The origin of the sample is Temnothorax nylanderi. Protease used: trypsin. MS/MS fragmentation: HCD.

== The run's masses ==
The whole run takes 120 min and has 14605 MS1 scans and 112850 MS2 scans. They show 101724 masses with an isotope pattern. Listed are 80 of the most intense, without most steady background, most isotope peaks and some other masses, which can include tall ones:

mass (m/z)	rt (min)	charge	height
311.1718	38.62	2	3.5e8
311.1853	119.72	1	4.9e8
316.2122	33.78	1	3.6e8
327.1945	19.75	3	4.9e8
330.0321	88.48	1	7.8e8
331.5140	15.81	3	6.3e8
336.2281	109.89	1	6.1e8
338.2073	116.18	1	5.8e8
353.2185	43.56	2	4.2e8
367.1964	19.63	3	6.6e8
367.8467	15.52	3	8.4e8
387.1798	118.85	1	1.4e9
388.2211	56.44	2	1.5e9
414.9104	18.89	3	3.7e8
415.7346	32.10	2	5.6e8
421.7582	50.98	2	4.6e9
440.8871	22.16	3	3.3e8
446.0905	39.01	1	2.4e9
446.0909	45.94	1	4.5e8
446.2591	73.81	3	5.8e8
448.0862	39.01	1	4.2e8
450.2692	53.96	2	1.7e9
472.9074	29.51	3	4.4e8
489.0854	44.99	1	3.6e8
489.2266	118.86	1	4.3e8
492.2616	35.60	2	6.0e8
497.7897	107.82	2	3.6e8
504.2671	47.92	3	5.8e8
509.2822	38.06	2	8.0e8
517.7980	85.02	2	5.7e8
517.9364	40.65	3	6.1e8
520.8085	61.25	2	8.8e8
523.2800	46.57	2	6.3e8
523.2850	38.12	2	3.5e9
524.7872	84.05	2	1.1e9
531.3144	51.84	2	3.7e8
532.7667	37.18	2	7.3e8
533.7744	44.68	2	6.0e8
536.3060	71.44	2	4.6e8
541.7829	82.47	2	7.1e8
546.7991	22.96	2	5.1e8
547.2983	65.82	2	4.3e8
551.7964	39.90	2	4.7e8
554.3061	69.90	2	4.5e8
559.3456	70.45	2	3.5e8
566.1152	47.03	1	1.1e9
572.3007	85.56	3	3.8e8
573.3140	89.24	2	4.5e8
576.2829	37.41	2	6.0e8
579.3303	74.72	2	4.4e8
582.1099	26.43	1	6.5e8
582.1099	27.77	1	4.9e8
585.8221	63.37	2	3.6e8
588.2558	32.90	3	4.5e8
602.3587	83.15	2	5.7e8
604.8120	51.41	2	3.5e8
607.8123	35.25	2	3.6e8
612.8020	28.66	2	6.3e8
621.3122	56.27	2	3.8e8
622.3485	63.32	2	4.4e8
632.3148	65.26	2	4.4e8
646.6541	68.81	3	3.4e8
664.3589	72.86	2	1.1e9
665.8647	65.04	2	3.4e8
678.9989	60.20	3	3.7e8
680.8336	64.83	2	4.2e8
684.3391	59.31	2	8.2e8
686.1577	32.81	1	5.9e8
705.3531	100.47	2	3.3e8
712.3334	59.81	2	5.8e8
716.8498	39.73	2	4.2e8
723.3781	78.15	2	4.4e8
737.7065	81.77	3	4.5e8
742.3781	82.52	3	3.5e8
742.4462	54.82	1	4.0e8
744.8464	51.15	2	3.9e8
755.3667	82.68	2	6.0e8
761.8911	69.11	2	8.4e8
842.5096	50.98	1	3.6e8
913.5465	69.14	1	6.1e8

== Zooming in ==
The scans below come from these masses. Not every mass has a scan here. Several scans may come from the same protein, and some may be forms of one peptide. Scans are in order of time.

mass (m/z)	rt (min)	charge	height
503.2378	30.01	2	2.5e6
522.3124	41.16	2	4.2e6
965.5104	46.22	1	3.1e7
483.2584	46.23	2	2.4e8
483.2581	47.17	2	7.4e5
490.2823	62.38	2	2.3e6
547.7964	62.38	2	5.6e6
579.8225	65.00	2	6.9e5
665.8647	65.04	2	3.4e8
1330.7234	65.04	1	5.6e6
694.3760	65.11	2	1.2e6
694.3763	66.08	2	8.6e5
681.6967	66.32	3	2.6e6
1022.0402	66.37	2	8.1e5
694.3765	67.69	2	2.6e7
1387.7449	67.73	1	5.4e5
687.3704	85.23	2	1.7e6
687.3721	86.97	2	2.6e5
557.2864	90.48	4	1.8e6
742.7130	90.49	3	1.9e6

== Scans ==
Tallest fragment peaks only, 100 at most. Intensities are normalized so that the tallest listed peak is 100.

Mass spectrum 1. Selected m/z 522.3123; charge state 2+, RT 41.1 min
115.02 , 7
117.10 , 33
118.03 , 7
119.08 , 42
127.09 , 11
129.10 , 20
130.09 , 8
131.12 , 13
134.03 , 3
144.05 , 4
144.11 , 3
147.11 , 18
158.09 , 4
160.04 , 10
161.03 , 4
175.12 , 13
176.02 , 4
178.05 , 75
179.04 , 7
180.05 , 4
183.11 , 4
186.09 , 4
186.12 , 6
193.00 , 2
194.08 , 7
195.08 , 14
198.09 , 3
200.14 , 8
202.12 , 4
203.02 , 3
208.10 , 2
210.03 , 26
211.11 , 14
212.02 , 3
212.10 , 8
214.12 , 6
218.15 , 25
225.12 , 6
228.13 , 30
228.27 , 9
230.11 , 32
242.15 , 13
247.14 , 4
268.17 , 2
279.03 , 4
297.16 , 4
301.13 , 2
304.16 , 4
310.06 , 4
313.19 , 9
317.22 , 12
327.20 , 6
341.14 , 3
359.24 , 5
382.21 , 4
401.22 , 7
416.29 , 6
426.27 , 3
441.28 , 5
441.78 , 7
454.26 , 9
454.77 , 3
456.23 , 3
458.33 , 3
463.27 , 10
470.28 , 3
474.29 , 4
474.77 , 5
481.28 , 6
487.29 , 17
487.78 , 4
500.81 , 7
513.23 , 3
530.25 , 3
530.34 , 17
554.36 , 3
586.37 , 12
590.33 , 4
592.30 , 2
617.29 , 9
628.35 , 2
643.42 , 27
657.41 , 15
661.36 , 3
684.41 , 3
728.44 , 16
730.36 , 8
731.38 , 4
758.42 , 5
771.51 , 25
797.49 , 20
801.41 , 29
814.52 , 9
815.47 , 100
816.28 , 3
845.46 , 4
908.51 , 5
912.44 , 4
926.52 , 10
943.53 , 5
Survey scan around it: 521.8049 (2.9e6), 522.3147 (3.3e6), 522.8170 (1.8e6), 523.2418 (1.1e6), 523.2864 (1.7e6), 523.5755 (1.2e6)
Putative IDs: {"TQK[+43.0058]INVVAK": 0.90}
Peak annotations: y1-H2O (129.10), y1-NH3 (130.09), y1 (147.11), y2-H2O (200.14), a2 (202.12), b2-H2O (212.10), y2 (218.15), b2 (230.11), y3 (317.22), b3 (401.22), y4 (416.29), y8-NH3 2+ (463.27), y5 (530.34), b5 (628.35), y6 (643.42), y7-NH3 (797.49), y7 (814.52)

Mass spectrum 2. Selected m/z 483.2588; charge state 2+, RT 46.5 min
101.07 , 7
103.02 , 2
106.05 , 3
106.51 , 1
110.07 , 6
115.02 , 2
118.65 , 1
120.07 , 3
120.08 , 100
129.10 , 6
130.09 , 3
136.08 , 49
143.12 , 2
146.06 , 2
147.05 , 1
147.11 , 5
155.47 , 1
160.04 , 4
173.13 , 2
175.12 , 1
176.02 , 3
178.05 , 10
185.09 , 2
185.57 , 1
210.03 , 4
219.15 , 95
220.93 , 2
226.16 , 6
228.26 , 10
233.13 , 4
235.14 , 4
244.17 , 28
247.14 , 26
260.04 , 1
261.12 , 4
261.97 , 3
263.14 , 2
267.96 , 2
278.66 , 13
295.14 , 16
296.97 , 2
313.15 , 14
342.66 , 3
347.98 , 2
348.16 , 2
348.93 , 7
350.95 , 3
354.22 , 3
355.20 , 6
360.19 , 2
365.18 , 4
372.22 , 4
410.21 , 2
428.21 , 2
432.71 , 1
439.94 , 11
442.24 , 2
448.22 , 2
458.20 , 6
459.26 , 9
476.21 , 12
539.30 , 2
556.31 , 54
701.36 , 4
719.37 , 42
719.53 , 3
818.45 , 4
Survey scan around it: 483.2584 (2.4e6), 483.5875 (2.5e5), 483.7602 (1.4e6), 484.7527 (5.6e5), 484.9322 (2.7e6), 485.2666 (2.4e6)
Putative IDs: {"FVYPSQPK": 0.99}
Peak annotations: immonium Q (101.07), immonium F (120.08), y1-H2O (129.10), y1-NH3 (130.09), immonium Y (136.08), y1 (147.11), internal PS (185.09), a2 (219.15), y2-H2O (226.16), internal YP-CO (233.13), internal VY-CO (235.14), y2 (244.17), b2 (247.14), internal YP (261.12), internal VY (263.14), y5 2+ (278.66), internal PSQ-H2O (295.14), internal PSQ (313.15), internal YPS (348.16), y3-H2O (354.22), y3-NH3 (355.20), y6 2+ (360.19), y3 (372.22), b3 (410.21), y4 (459.26), internal YPSQ (476.21), y5 (556.31), y6-H2O (701.36), y6 (719.37), y7 (818.45)

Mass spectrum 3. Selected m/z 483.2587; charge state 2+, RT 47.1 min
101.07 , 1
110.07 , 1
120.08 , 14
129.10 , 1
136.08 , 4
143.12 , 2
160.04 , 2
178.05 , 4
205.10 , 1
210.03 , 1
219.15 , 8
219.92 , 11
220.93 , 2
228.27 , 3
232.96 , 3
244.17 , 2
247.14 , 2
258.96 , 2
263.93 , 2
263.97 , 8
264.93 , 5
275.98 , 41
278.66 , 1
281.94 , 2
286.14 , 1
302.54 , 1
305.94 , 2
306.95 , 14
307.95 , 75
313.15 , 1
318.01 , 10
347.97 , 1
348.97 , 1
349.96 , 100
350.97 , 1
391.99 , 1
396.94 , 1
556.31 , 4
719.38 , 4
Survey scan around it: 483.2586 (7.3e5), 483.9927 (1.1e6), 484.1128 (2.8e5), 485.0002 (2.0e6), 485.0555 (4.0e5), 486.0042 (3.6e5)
Same precursor as scan 2. Recurring here: scan 2's b2, y2, y5, y5 2+ and y6.
Putative IDs: {"FVYPSQPK": 0.90}
Peak annotations: immonium Q (101.07), immonium F (120.08), y1-H2O (129.10), immonium Y (136.08), a2 (219.15), y2 (244.17), b2 (247.14), y5 2+ (278.66), y5 (556.31), y6 (719.38)

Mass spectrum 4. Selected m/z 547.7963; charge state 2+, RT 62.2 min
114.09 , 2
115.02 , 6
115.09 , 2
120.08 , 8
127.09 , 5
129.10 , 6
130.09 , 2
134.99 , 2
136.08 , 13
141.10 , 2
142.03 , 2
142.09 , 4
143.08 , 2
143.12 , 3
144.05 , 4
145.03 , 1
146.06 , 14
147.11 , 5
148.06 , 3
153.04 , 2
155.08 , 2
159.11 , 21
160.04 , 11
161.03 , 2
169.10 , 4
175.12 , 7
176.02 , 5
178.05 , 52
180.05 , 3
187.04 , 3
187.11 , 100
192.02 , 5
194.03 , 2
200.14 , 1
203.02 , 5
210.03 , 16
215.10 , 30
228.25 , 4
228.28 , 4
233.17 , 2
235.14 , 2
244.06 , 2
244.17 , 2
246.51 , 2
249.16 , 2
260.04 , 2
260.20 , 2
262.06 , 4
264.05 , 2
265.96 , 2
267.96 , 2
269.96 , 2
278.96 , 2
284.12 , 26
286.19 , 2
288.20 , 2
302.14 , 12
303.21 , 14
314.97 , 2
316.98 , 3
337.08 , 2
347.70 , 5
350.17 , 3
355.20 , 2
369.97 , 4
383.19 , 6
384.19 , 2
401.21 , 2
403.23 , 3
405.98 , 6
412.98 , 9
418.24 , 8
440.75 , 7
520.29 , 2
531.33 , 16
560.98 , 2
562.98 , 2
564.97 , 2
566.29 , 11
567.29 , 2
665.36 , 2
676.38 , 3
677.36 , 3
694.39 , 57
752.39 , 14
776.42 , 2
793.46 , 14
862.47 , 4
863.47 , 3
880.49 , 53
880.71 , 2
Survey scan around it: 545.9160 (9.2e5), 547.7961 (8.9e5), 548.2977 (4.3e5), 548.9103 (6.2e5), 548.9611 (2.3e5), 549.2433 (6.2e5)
Putative IDs: {"DVSVYLDRK": 0.99}
Peak annotations: y1-H2O (129.10), y1-NH3 (130.09), immonium Y (136.08), y1 (147.11), a2 (187.11), b2 (215.10), b3-H2O (284.12), y2-NH3 (286.19), b3 (302.14), y2 (303.21), y5 2+ (347.70), internal SVY (350.17), b4-H2O (383.19), y3 (418.24), y7 2+ (440.75), y4 (531.33), y5-H2O (676.38), y5 (694.39), y6 (793.46), y7-H2O (862.47), y7-NH3 (863.47), y7 (880.49)

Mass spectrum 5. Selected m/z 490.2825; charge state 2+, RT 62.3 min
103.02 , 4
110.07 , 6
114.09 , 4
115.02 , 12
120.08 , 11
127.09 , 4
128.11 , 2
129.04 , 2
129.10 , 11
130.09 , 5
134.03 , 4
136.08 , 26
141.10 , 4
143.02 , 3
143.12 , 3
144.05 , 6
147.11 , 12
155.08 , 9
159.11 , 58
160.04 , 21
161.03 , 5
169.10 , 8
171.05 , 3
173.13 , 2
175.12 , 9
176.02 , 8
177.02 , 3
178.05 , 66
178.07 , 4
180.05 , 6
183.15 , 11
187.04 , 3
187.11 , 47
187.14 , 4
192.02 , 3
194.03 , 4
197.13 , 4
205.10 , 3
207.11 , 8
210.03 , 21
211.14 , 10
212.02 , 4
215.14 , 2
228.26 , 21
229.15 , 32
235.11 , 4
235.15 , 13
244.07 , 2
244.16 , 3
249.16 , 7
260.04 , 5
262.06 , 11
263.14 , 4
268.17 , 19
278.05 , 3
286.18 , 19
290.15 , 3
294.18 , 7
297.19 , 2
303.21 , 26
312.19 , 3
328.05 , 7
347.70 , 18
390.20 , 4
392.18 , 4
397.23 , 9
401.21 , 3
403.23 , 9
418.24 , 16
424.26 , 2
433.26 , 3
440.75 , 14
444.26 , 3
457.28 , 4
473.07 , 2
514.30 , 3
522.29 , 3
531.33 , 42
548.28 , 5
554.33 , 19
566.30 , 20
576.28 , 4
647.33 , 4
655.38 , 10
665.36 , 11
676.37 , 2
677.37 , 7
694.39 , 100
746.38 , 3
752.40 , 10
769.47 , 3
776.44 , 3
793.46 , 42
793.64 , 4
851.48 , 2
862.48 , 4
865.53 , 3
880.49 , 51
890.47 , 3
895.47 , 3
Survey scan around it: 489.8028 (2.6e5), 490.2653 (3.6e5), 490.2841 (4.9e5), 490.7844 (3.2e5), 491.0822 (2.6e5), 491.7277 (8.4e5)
Against scan 4, this peptide measures about 115.03 Da lighter. The two peak together, so the shorter may have broken off the longer in the ion source. Shared peaks include scan 4's y2, y3, y4, y5, y5 2+, y6, y7 and y7 2+. Moved by the same mass: scan 4's b3 to 187.11 (b2 here).
Putative IDs: {"VSVYLDRK": 0.99}
Peak annotations: y1-H2O (129.10), y1-NH3 (130.09), immonium Y (136.08), y1 (147.11), a2 (159.11), b2-H2O (169.10), b2 (187.11), internal VY-CO (235.15), internal VY (263.14), b3-H2O (268.17), b3 (286.18), y2 (303.21), y5 2+ (347.70), internal YLD (392.18), y6 2+ (397.23), y3-NH3 (401.21), y3 (418.24), y7 2+ (440.75), y4-NH3 (514.30), y4 (531.33), internal YLDR (548.28), y5-NH3 (677.37), y5 (694.39), y6-NH3 (776.44), y6 (793.46), y7-H2O (862.48), y7 (880.49)

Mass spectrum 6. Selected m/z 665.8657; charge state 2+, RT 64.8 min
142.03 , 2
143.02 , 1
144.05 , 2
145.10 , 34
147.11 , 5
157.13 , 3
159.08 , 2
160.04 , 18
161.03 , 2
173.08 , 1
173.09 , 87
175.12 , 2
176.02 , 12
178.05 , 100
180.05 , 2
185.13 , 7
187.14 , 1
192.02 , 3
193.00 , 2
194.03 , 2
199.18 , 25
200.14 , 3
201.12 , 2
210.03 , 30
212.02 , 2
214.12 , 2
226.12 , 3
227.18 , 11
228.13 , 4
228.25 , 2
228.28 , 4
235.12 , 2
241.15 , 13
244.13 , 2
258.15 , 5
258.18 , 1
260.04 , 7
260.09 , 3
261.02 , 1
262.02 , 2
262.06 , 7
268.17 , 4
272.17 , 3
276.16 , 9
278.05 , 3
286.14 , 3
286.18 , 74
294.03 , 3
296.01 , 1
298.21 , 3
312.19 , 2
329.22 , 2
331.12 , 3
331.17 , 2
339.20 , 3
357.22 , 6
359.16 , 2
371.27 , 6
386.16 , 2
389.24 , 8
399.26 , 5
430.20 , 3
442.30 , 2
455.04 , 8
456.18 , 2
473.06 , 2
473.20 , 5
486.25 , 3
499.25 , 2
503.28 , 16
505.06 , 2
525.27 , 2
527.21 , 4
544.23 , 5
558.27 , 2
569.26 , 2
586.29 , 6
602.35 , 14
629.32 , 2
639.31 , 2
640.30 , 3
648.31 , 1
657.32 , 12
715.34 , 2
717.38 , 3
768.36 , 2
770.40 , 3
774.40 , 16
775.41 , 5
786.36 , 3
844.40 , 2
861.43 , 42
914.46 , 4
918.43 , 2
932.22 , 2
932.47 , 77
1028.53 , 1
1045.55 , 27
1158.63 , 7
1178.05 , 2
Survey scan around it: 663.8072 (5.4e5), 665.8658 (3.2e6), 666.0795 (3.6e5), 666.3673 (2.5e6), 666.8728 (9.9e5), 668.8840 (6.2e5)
Putative IDs: {"TALIASGDVNIEK": 0.99}
Peak annotations: a2 (145.10), y1 (147.11), internal AL-CO (157.13), internal AS (159.08), b2 (173.09), internal AL (185.13), internal LI-CO (199.18), internal NI-CO (200.14), internal VN (214.12), internal LI (227.18), internal NI (228.13), y2-H2O (258.15), internal SGD (260.09), b3-H2O (268.17), y2 (276.16), b3 (286.18), internal ALI (298.21), internal ASGD (331.12), internal SGDV (359.16), a4 (371.27), internal GDVN (386.16), y3 (389.24), b4 (399.26), y4-NH3 (486.25), y4 (503.28), y5 (602.35), y6 (717.38), y7 (774.40), y8-NH3 (844.40), y8 (861.43), y9-H2O (914.46), y9 (932.47), y10-NH3 (1028.53), y10 (1045.55), y11 (1158.63)

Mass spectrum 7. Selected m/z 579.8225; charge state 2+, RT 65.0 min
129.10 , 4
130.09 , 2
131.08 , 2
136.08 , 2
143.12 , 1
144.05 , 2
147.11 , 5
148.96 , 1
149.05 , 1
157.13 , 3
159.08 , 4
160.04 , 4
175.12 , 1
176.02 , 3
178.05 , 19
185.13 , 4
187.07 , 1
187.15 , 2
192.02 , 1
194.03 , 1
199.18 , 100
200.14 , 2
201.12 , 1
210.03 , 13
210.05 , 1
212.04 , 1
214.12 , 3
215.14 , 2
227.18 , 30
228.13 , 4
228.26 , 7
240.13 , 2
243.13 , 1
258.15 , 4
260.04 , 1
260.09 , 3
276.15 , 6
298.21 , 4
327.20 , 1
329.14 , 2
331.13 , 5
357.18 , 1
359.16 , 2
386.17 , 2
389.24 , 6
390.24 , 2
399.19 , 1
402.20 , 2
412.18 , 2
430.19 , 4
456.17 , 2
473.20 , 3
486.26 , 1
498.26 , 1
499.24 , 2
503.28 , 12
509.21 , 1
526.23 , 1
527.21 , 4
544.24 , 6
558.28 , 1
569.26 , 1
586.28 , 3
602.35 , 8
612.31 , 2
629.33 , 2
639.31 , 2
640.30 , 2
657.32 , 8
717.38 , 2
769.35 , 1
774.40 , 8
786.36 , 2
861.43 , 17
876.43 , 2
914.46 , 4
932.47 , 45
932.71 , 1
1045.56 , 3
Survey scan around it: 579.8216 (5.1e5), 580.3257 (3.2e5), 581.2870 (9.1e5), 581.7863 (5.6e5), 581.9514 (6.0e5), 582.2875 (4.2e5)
Relative to scan 6, the neutral mass is about 172.09 Da lighter. The peaks in common include that scan's y3, y4, y5, y6, y7, y8, y9 and y10. Moved by the same mass: that scan's b4 to 227.18 (b2 here).
Putative IDs: {"LIASGDVNIEK": 0.99}
Peak annotations: y1-H2O (129.10), y1-NH3 (130.09), internal AS-CO (131.08), y1 (147.11), internal IA-CO (157.13), internal AS (159.08), internal IA (185.13), a2 (199.18), internal NI-CO (200.14), internal VN (214.12), internal IE-CO (215.14), b2 (227.18), internal NI (228.13), internal IE (243.13), y2-H2O (258.15), internal SGD (260.09), y2 (276.15), b3 (298.21), internal VNI (327.20), internal DVN (329.14), internal ASGD (331.13), internal NIE (357.18), internal SGDV (359.16), internal GDVN (386.17), y3 (389.24), y4-NH3 (486.26), y4 (503.28), y5 (602.35), y6 (717.38), y7 (774.40), y8 (861.43), y9-H2O (914.46), y9 (932.47), y10 (1045.56)

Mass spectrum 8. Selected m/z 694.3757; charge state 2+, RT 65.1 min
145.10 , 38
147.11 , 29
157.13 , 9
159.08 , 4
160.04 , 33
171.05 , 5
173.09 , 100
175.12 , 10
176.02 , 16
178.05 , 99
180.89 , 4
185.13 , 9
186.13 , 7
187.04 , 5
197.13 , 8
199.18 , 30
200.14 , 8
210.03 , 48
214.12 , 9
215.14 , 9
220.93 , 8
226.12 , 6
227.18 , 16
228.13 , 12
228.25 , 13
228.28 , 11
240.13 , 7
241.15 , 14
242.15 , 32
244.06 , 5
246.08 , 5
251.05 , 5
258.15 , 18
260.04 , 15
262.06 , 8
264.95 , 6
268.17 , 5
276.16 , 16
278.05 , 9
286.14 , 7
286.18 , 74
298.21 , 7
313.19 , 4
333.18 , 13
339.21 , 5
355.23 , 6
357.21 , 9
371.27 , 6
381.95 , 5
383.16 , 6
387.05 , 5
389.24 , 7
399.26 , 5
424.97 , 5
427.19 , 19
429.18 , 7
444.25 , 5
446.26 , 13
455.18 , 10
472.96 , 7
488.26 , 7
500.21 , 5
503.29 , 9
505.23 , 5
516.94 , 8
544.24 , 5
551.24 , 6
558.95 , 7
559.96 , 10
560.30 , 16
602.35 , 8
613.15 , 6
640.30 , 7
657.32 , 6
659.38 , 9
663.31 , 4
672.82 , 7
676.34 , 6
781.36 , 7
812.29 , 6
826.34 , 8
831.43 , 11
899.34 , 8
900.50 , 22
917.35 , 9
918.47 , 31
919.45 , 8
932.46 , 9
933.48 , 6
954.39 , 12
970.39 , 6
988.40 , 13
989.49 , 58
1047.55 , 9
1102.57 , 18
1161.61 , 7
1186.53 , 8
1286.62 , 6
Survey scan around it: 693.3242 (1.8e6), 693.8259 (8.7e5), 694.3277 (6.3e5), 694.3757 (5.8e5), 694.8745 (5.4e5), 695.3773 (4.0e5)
Relative to scan 6, this peptide measures about 57.02 Da heavier. The peaks in common include that scan's b2, b3, b4, y1, y2, y3, y4 and y5. Moved by the same mass: scan 6's y7 to 831.43, y8 to 918.47, y9 to 989.49, y10 to 1102.57.
Putative IDs: {"TALIASGD[+57.0215]VNIEK": 0.60, "TALIASGDVNIE[+57.0215]K": 0.10}
Same sequence; the site is what is uncertain.
Peak annotations for the first candidate: a2 (145.10), y1 (147.11), b2 (173.09), y2-H2O (258.15), b3-H2O (268.17), y2 (276.16), b3 (286.18), internal ALI (298.21), a4 (371.27), y3 (389.24), b4 (399.26), y4 (503.29), y5 (602.35), y7 (831.43), y8 (918.47), y9 (989.49), y10 (1102.57)

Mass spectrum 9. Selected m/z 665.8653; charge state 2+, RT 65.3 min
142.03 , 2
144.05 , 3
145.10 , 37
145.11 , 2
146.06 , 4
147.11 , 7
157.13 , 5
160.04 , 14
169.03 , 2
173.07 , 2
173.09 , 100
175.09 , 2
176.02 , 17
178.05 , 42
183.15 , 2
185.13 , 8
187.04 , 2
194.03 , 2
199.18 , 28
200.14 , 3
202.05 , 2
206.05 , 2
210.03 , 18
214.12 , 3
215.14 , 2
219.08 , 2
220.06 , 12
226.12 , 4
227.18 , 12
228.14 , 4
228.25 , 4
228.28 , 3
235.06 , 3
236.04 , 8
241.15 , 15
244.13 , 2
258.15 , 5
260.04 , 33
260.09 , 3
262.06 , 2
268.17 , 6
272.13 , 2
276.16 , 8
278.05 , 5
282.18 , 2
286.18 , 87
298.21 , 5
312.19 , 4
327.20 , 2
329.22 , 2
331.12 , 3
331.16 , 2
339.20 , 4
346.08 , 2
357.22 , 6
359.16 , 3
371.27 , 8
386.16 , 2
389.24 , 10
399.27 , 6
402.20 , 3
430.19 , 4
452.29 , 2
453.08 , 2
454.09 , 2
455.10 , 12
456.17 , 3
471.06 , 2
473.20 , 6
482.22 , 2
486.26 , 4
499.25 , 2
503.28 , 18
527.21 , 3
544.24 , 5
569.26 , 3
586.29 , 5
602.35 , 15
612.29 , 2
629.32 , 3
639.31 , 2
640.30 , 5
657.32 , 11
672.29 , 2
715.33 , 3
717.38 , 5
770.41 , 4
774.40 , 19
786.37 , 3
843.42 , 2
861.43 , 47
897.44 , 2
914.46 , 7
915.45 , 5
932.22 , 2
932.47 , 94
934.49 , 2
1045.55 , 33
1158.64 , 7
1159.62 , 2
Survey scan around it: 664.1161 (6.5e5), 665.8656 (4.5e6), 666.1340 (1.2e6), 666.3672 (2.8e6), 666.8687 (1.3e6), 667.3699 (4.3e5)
Same precursor as scan 6. Recurring here: that scan's y4, y5, y6, y7, y8, y9, y10 and y11.
Putative IDs: {"TALIASGDVNIEK": 0.99}
Peak annotations: a2 (145.10), y1 (147.11), internal AL-CO (157.13), b2 (173.09), internal AL (185.13), internal LI-CO (199.18), internal NI-CO (200.14), internal VN (214.12), internal LI (227.18), internal NI (228.14), y2-H2O (258.15), internal SGD (260.09), b3-H2O (268.17), internal GDV (272.13), y2 (276.16), b3 (286.18), internal ALI (298.21), internal VNI (327.20), internal ASGD (331.12), internal SGDV (359.16), a4 (371.27), y3 (389.24), b4 (399.27), b5-H2O (452.29), y4-NH3 (486.26), y4 (503.28), y5 (602.35), y6 (717.38), y7 (774.40), y8-H2O (843.42), y8 (861.43), y9-H2O (914.46), y9-NH3 (915.45), y9 (932.47), y10 (1045.55), y11 (1158.64)

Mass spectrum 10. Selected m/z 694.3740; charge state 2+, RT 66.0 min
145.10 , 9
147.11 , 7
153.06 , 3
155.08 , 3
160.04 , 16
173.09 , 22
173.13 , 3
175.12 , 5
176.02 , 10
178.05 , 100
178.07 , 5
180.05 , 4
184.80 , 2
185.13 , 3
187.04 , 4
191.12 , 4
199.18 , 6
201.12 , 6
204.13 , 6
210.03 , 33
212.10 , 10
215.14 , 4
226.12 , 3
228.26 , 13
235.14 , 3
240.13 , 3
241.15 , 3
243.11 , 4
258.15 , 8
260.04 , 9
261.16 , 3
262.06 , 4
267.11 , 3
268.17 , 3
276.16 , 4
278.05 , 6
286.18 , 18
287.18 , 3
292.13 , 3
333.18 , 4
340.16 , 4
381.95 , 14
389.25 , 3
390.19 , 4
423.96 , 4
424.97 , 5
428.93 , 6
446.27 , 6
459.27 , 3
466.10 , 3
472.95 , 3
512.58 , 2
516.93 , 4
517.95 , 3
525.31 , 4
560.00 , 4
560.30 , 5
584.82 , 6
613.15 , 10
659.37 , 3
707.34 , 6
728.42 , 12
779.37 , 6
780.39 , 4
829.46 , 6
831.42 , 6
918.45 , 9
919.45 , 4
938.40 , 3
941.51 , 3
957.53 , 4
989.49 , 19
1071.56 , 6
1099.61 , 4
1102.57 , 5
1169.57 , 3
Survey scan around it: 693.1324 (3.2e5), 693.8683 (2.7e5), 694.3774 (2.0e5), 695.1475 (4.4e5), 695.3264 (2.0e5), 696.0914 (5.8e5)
Against scan 6, the neutral mass is about 57.02 Da heavier. The peaks in common include scan 6's b2, b3 and y1. Moved by the same mass: that scan's y2 to 333.18, y3 to 446.27, y4 to 560.30, y5 to 659.37, y7 to 831.42.
Putative IDs: {"TALIASGDVNIE[+57.0215]K": 0.65}
Peak annotations: a2 (145.10), y1 (147.11), b2-H2O (155.08), b2 (173.09), b3-H2O (268.17), b3 (286.18), y2 (333.18), y3 (446.27), y4 (560.30), y5 (659.37), y7 (831.42), y8 (918.45), y9 (989.49), y10 (1102.57)

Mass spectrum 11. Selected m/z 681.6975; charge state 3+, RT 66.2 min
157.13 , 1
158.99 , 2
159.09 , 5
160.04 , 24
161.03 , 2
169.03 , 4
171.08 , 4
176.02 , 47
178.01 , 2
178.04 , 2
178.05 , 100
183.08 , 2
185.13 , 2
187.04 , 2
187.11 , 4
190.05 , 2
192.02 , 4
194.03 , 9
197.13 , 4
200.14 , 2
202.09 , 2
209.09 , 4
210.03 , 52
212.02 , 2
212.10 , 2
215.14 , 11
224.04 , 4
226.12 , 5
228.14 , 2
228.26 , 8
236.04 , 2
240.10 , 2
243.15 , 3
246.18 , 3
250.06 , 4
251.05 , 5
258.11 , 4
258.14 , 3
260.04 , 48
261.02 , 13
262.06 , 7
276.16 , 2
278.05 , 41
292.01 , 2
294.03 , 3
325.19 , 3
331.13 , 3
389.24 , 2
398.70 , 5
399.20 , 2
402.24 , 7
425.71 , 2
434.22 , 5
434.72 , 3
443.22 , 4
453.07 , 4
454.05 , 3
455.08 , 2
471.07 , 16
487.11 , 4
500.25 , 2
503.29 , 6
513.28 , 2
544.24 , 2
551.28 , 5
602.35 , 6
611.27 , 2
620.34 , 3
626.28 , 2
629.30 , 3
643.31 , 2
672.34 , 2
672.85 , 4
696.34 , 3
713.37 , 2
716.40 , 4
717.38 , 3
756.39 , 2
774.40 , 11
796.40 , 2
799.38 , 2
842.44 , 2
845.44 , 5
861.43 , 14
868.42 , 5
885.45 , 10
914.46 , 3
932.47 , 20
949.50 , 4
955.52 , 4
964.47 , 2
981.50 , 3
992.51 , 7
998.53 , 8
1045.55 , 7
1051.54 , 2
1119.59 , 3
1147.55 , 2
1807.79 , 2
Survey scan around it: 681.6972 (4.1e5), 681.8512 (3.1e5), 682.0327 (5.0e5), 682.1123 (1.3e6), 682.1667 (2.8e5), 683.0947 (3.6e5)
Against scan 6, the neutral mass is about 712.35 Da heavier. Recurring here: that scan's y3, y4, y5, y6, y7, y8, y9 and y10. Shifted by that mass: scan 6's b2 to 885.45 (b8 here), b3 to 998.53 (b9 here).
Putative IDs: {"NKPSDK[+43.0058]TALIASGDVNIEK": 0.90}
Peak annotations: b2-NH3 (226.12), b2 (243.15), y2-H2O (258.14), y2 (276.16), y3 (389.24), b7-H2O 2+ (398.70), b7-NH3 2+ (399.20), b8-H2O 2+ (434.22), b8-NH3 2+ (434.72), b8 2+ (443.22), y4 (503.29), y5 (602.35), b6-NH3 (696.34), b6 (713.37), y6 (717.38), y7-H2O (756.39), y7 (774.40), b7-H2O (796.40), y8 (861.43), b8-NH3 (868.42), b8 (885.45), y9-H2O (914.46), y9 (932.47), b9-NH3 (981.50), b9 (998.53), y10 (1045.55)

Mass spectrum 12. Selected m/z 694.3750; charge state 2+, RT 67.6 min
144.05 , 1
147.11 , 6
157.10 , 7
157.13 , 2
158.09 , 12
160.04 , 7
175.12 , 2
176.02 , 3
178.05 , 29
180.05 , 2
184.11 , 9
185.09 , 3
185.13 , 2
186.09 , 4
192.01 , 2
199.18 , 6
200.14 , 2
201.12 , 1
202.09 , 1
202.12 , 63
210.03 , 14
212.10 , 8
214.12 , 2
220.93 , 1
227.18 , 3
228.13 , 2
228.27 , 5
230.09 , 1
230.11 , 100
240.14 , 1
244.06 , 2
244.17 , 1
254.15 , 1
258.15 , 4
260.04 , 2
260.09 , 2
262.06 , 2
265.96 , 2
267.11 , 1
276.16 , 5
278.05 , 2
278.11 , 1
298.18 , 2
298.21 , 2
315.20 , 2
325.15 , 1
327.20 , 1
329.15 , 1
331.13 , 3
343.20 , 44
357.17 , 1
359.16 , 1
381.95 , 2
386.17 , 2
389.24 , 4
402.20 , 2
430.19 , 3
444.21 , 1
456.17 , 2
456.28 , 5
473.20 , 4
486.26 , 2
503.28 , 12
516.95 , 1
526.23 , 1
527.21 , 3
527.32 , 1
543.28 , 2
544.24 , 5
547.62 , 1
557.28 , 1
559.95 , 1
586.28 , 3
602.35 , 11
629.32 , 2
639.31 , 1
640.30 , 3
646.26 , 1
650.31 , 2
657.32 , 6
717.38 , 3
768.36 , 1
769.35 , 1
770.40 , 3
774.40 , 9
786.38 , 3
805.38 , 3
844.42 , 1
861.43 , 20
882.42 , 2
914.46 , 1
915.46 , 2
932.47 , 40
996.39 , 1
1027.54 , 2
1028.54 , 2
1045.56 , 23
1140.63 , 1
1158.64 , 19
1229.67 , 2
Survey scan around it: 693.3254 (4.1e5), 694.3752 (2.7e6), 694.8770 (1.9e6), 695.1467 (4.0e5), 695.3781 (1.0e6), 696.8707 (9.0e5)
Relative to scan 6, this peptide measures about 57.02 Da heavier. The peaks in common include scan 6's y4, y5, y6, y7, y8, y9, y10 and y11. Moved by the same mass: that scan's b2 to 230.11, b3 to 343.20, b4 to 456.28.
Putative IDs: {"[+57.0215]-TALIASGDVNIEK": 0.85}
Peak annotations: y1 (147.11), internal AL-CO (157.13), internal AL (185.13), internal LI-CO (199.18), internal NI-CO (200.14), a2 (202.12), b2-H2O (212.10), internal VN (214.12), internal LI (227.18), internal NI (228.13), b2 (230.11), y2-H2O (258.15), internal SGD (260.09), y2 (276.16), internal ALI (298.21), a3 (315.20), internal DVN (329.15), internal ASGD (331.13), b3 (343.20), internal GDVN (386.17), y3 (389.24), b4 (456.28), y4-NH3 (486.26), y4 (503.28), b5 (527.32), y5 (602.35), y6 (717.38), y7 (774.40), y8 (861.43), y9-H2O (914.46), y9 (932.47), y10-H2O (1027.54), y10-H2O isotope (1028.54), y10 (1045.56), y11-H2O (1140.63), y11 (1158.64), y12 (1229.67)

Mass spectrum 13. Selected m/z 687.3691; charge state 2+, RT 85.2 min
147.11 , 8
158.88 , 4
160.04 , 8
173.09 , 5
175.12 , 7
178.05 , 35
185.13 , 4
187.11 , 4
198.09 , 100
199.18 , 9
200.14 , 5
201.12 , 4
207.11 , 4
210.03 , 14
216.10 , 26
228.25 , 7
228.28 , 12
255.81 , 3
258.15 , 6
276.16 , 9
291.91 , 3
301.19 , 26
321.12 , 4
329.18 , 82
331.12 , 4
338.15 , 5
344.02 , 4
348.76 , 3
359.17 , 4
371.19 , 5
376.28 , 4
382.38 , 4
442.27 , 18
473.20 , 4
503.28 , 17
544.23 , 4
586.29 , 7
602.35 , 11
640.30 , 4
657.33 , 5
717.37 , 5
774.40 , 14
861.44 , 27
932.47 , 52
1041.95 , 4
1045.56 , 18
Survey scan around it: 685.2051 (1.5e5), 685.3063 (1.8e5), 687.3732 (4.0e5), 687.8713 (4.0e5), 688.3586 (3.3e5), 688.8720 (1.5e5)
Compared with scan 12, the neutral mass is about 14.01 Da lighter. Shared peaks include scan 12's y2, y4, y5, y6, y7, y8, y9 and y10. Shifted by that mass: scan 12's b2 to 216.10, b3 to 329.18, b4 to 442.27.
Putative IDs: {"[+43.0058]-TALIASGDVNIEK": 0.90}
Peak annotations: y1 (147.11), internal AL (185.13), b2-H2O (198.09), b2 (216.10), y2-H2O (258.15), y2 (276.16), a3 (301.19), b3 (329.18), internal ASGD (331.12), b4 (442.27), y4 (503.28), y5 (602.35), y6 (717.37), y7 (774.40), y8 (861.44), y9 (932.47), y10 (1045.56)

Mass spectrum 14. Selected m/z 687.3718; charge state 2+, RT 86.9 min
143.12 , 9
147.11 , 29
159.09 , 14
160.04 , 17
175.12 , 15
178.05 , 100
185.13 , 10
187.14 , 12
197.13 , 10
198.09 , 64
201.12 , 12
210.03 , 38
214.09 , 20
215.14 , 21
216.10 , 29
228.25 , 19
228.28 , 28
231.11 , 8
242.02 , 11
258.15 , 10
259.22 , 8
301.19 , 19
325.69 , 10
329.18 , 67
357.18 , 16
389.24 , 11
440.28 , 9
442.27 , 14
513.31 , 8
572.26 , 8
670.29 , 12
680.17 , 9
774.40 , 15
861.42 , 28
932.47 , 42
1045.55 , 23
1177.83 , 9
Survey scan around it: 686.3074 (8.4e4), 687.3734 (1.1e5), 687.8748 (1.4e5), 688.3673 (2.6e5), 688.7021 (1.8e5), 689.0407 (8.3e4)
Same precursor as scan 13, but 2 min later. Shared peaks include scan 13's b2, b3, b4, y1, y7, y8, y9 and y10.
Putative IDs: {"[+43.0058]-TALIASGDVNIEK": 0.90}
Peak annotations: y1 (147.11), internal AL (185.13), b2-H2O (198.09), b2 (216.10), y2-H2O (258.15), a3 (301.19), b3 (329.18), internal NIE (357.18), y3 (389.24), b4 (442.27), y7 (774.40), y8 (861.42), y9 (932.47), y10 (1045.55)

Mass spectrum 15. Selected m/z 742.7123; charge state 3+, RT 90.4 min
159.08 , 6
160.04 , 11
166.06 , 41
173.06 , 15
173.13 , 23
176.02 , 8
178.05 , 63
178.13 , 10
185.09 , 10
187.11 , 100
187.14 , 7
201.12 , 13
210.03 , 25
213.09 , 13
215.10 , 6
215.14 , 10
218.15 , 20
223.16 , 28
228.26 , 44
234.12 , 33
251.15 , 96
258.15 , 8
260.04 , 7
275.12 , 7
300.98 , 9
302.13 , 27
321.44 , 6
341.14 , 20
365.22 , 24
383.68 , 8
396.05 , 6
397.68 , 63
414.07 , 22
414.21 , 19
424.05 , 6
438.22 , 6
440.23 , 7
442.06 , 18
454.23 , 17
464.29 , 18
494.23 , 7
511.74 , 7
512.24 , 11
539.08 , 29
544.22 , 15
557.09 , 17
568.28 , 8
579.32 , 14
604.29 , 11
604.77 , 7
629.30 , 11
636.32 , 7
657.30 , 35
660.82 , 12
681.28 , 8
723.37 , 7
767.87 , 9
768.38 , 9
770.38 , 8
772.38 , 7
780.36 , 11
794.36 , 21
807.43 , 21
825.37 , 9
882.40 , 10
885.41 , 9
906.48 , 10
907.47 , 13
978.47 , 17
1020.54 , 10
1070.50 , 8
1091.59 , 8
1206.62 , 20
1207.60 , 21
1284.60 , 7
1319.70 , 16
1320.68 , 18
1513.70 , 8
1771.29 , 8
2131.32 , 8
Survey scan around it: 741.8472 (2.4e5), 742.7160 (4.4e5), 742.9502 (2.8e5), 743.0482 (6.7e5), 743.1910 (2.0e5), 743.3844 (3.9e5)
Putative IDs: {"LHYGGEHLLDANVDIDVFAK": 0.99}
Peak annotations: y2-NH3 (201.12), y2 (218.15), a2 (223.16), b2 (251.15), y3 (365.22), b7 2+ (397.68), b3 (414.21), b8 2+ (454.23), y4 (464.29), b10 2+ (568.28), y5 (579.32), a6 (629.30), b6 (657.30), b12 2+ (660.82), b14 2+ (767.87), b7 (794.36), y7 (807.43), y8 (906.48), b9 (1020.54), y10 (1091.59), y11 (1206.62), y12 (1319.70)

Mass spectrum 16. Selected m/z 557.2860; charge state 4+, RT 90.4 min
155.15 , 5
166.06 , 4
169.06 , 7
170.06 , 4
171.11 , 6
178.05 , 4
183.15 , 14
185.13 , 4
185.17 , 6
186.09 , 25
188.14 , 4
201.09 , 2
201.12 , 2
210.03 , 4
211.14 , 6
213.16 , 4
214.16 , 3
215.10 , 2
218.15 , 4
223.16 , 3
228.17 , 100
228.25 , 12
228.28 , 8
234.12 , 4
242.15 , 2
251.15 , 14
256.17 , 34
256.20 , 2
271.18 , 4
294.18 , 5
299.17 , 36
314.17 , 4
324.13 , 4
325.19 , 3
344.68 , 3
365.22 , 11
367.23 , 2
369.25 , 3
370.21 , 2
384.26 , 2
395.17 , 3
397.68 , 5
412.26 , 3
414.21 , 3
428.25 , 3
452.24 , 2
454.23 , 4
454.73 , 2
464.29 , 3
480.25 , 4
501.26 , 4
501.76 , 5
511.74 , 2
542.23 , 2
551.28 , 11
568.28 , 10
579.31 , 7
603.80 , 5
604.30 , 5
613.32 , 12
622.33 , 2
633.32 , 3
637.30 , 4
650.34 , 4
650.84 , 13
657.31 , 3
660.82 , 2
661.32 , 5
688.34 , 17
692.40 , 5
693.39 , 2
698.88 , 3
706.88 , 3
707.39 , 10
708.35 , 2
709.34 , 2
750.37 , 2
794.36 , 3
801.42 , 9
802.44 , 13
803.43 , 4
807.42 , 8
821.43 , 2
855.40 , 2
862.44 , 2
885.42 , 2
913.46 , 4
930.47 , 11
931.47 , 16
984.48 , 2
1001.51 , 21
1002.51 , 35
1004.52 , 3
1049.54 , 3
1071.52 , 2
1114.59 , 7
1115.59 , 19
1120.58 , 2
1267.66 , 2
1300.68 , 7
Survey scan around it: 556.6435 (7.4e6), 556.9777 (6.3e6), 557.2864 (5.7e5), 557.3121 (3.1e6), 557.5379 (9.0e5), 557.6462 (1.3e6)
The same neutral mass as scan 15, in a different charge state and at about the same time. The peaks in common include scan 15's b8 2+, b10 2+, b12 2+, y2, y3, y4, y5 and y7.
Putative IDs: {"LHYGGEHLLDANVDIDVFAK": 0.99}
Peak annotations: y2-NH3 (201.12), y2 (218.15), a2 (223.16), b2 (251.15), internal GEH (324.13), y3 (365.22), b7 2+ (397.68), b3 (414.21), b8 2+ (454.23), y4 (464.29), b9-H2O 2+ (501.76), b10 2+ (568.28), y5 (579.31), b11 2+ (603.80), b12 2+ (660.82), y6 (692.40), b7 (794.36), y7 (807.42), b9-H2O (1002.51)

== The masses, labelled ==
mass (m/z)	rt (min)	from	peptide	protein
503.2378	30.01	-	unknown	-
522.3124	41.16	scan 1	TQK[+43.0058]INVVAK	Apolipophorins (A0A4S2KSG0)
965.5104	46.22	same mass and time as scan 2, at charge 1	FVYPSQPK	Apolipophorins (A0A4S2KSG0)
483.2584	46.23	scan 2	FVYPSQPK	Apolipophorins (A0A4S2KSG0)
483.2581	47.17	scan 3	FVYPSQPK	Apolipophorins (A0A4S2KSG0)
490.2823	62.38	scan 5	VSVYLDRK	Apolipophorins (A0A4S2KSG0)
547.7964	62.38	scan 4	DVSVYLDRK	Apolipophorins (A0A4S2KSG0)
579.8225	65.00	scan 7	LIASGDVNIEK	Apolipophorins (A0A4S2KSG0)
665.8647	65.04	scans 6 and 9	TALIASGDVNIEK	Apolipophorins (A0A4S2KSG0)
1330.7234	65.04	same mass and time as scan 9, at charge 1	TALIASGDVNIEK	Apolipophorins (A0A4S2KSG0)
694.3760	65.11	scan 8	TALIASGD[+57.0215]VNIEK (uncertain)	Apolipophorins (A0A4S2KSG0), if the peptide is right
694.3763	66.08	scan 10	TALIASGDVNIE[+57.0215]K (uncertain)	Apolipophorins (A0A4S2KSG0), if the peptide is right
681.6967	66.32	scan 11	NKPSDK[+43.0058]TALIASGDVNIEK	Apolipophorins (A0A4S2KSG0)
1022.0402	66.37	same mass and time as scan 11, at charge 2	NKPSDK[+43.0058]TALIASGDVNIEK	Apolipophorins (A0A4S2KSG0)
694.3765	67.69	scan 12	[+57.0215]-TALIASGDVNIEK	Apolipophorins (A0A4S2KSG0)
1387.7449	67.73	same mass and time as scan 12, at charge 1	[+57.0215]-TALIASGDVNIEK	Apolipophorins (A0A4S2KSG0)
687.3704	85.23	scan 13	[+43.0058]-TALIASGDVNIEK	Apolipophorins (A0A4S2KSG0)
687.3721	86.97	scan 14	[+43.0058]-TALIASGDVNIEK	Apolipophorins (A0A4S2KSG0)
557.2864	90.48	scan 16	LHYGGEHLLDANVDIDVFAK	Apolipophorins (A0A4S2KSG0)
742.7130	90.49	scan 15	LHYGGEHLLDANVDIDVFAK	Apolipophorins (A0A4S2KSG0)

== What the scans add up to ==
- Scans 1, 2, 3, 4, 5, 6, 7, 9, 11, 12, 13, 14, 15 and 16: 8 peptides of Apolipophorins (DBV15_00558, A0A4S2KSG0, Temnothorax longispinosus). These scans cover residues 2232-2259, 2270-2277, 2285-2304 and 2306-2314 of its 3437 residues. Scans 8 and 10 may belong here too.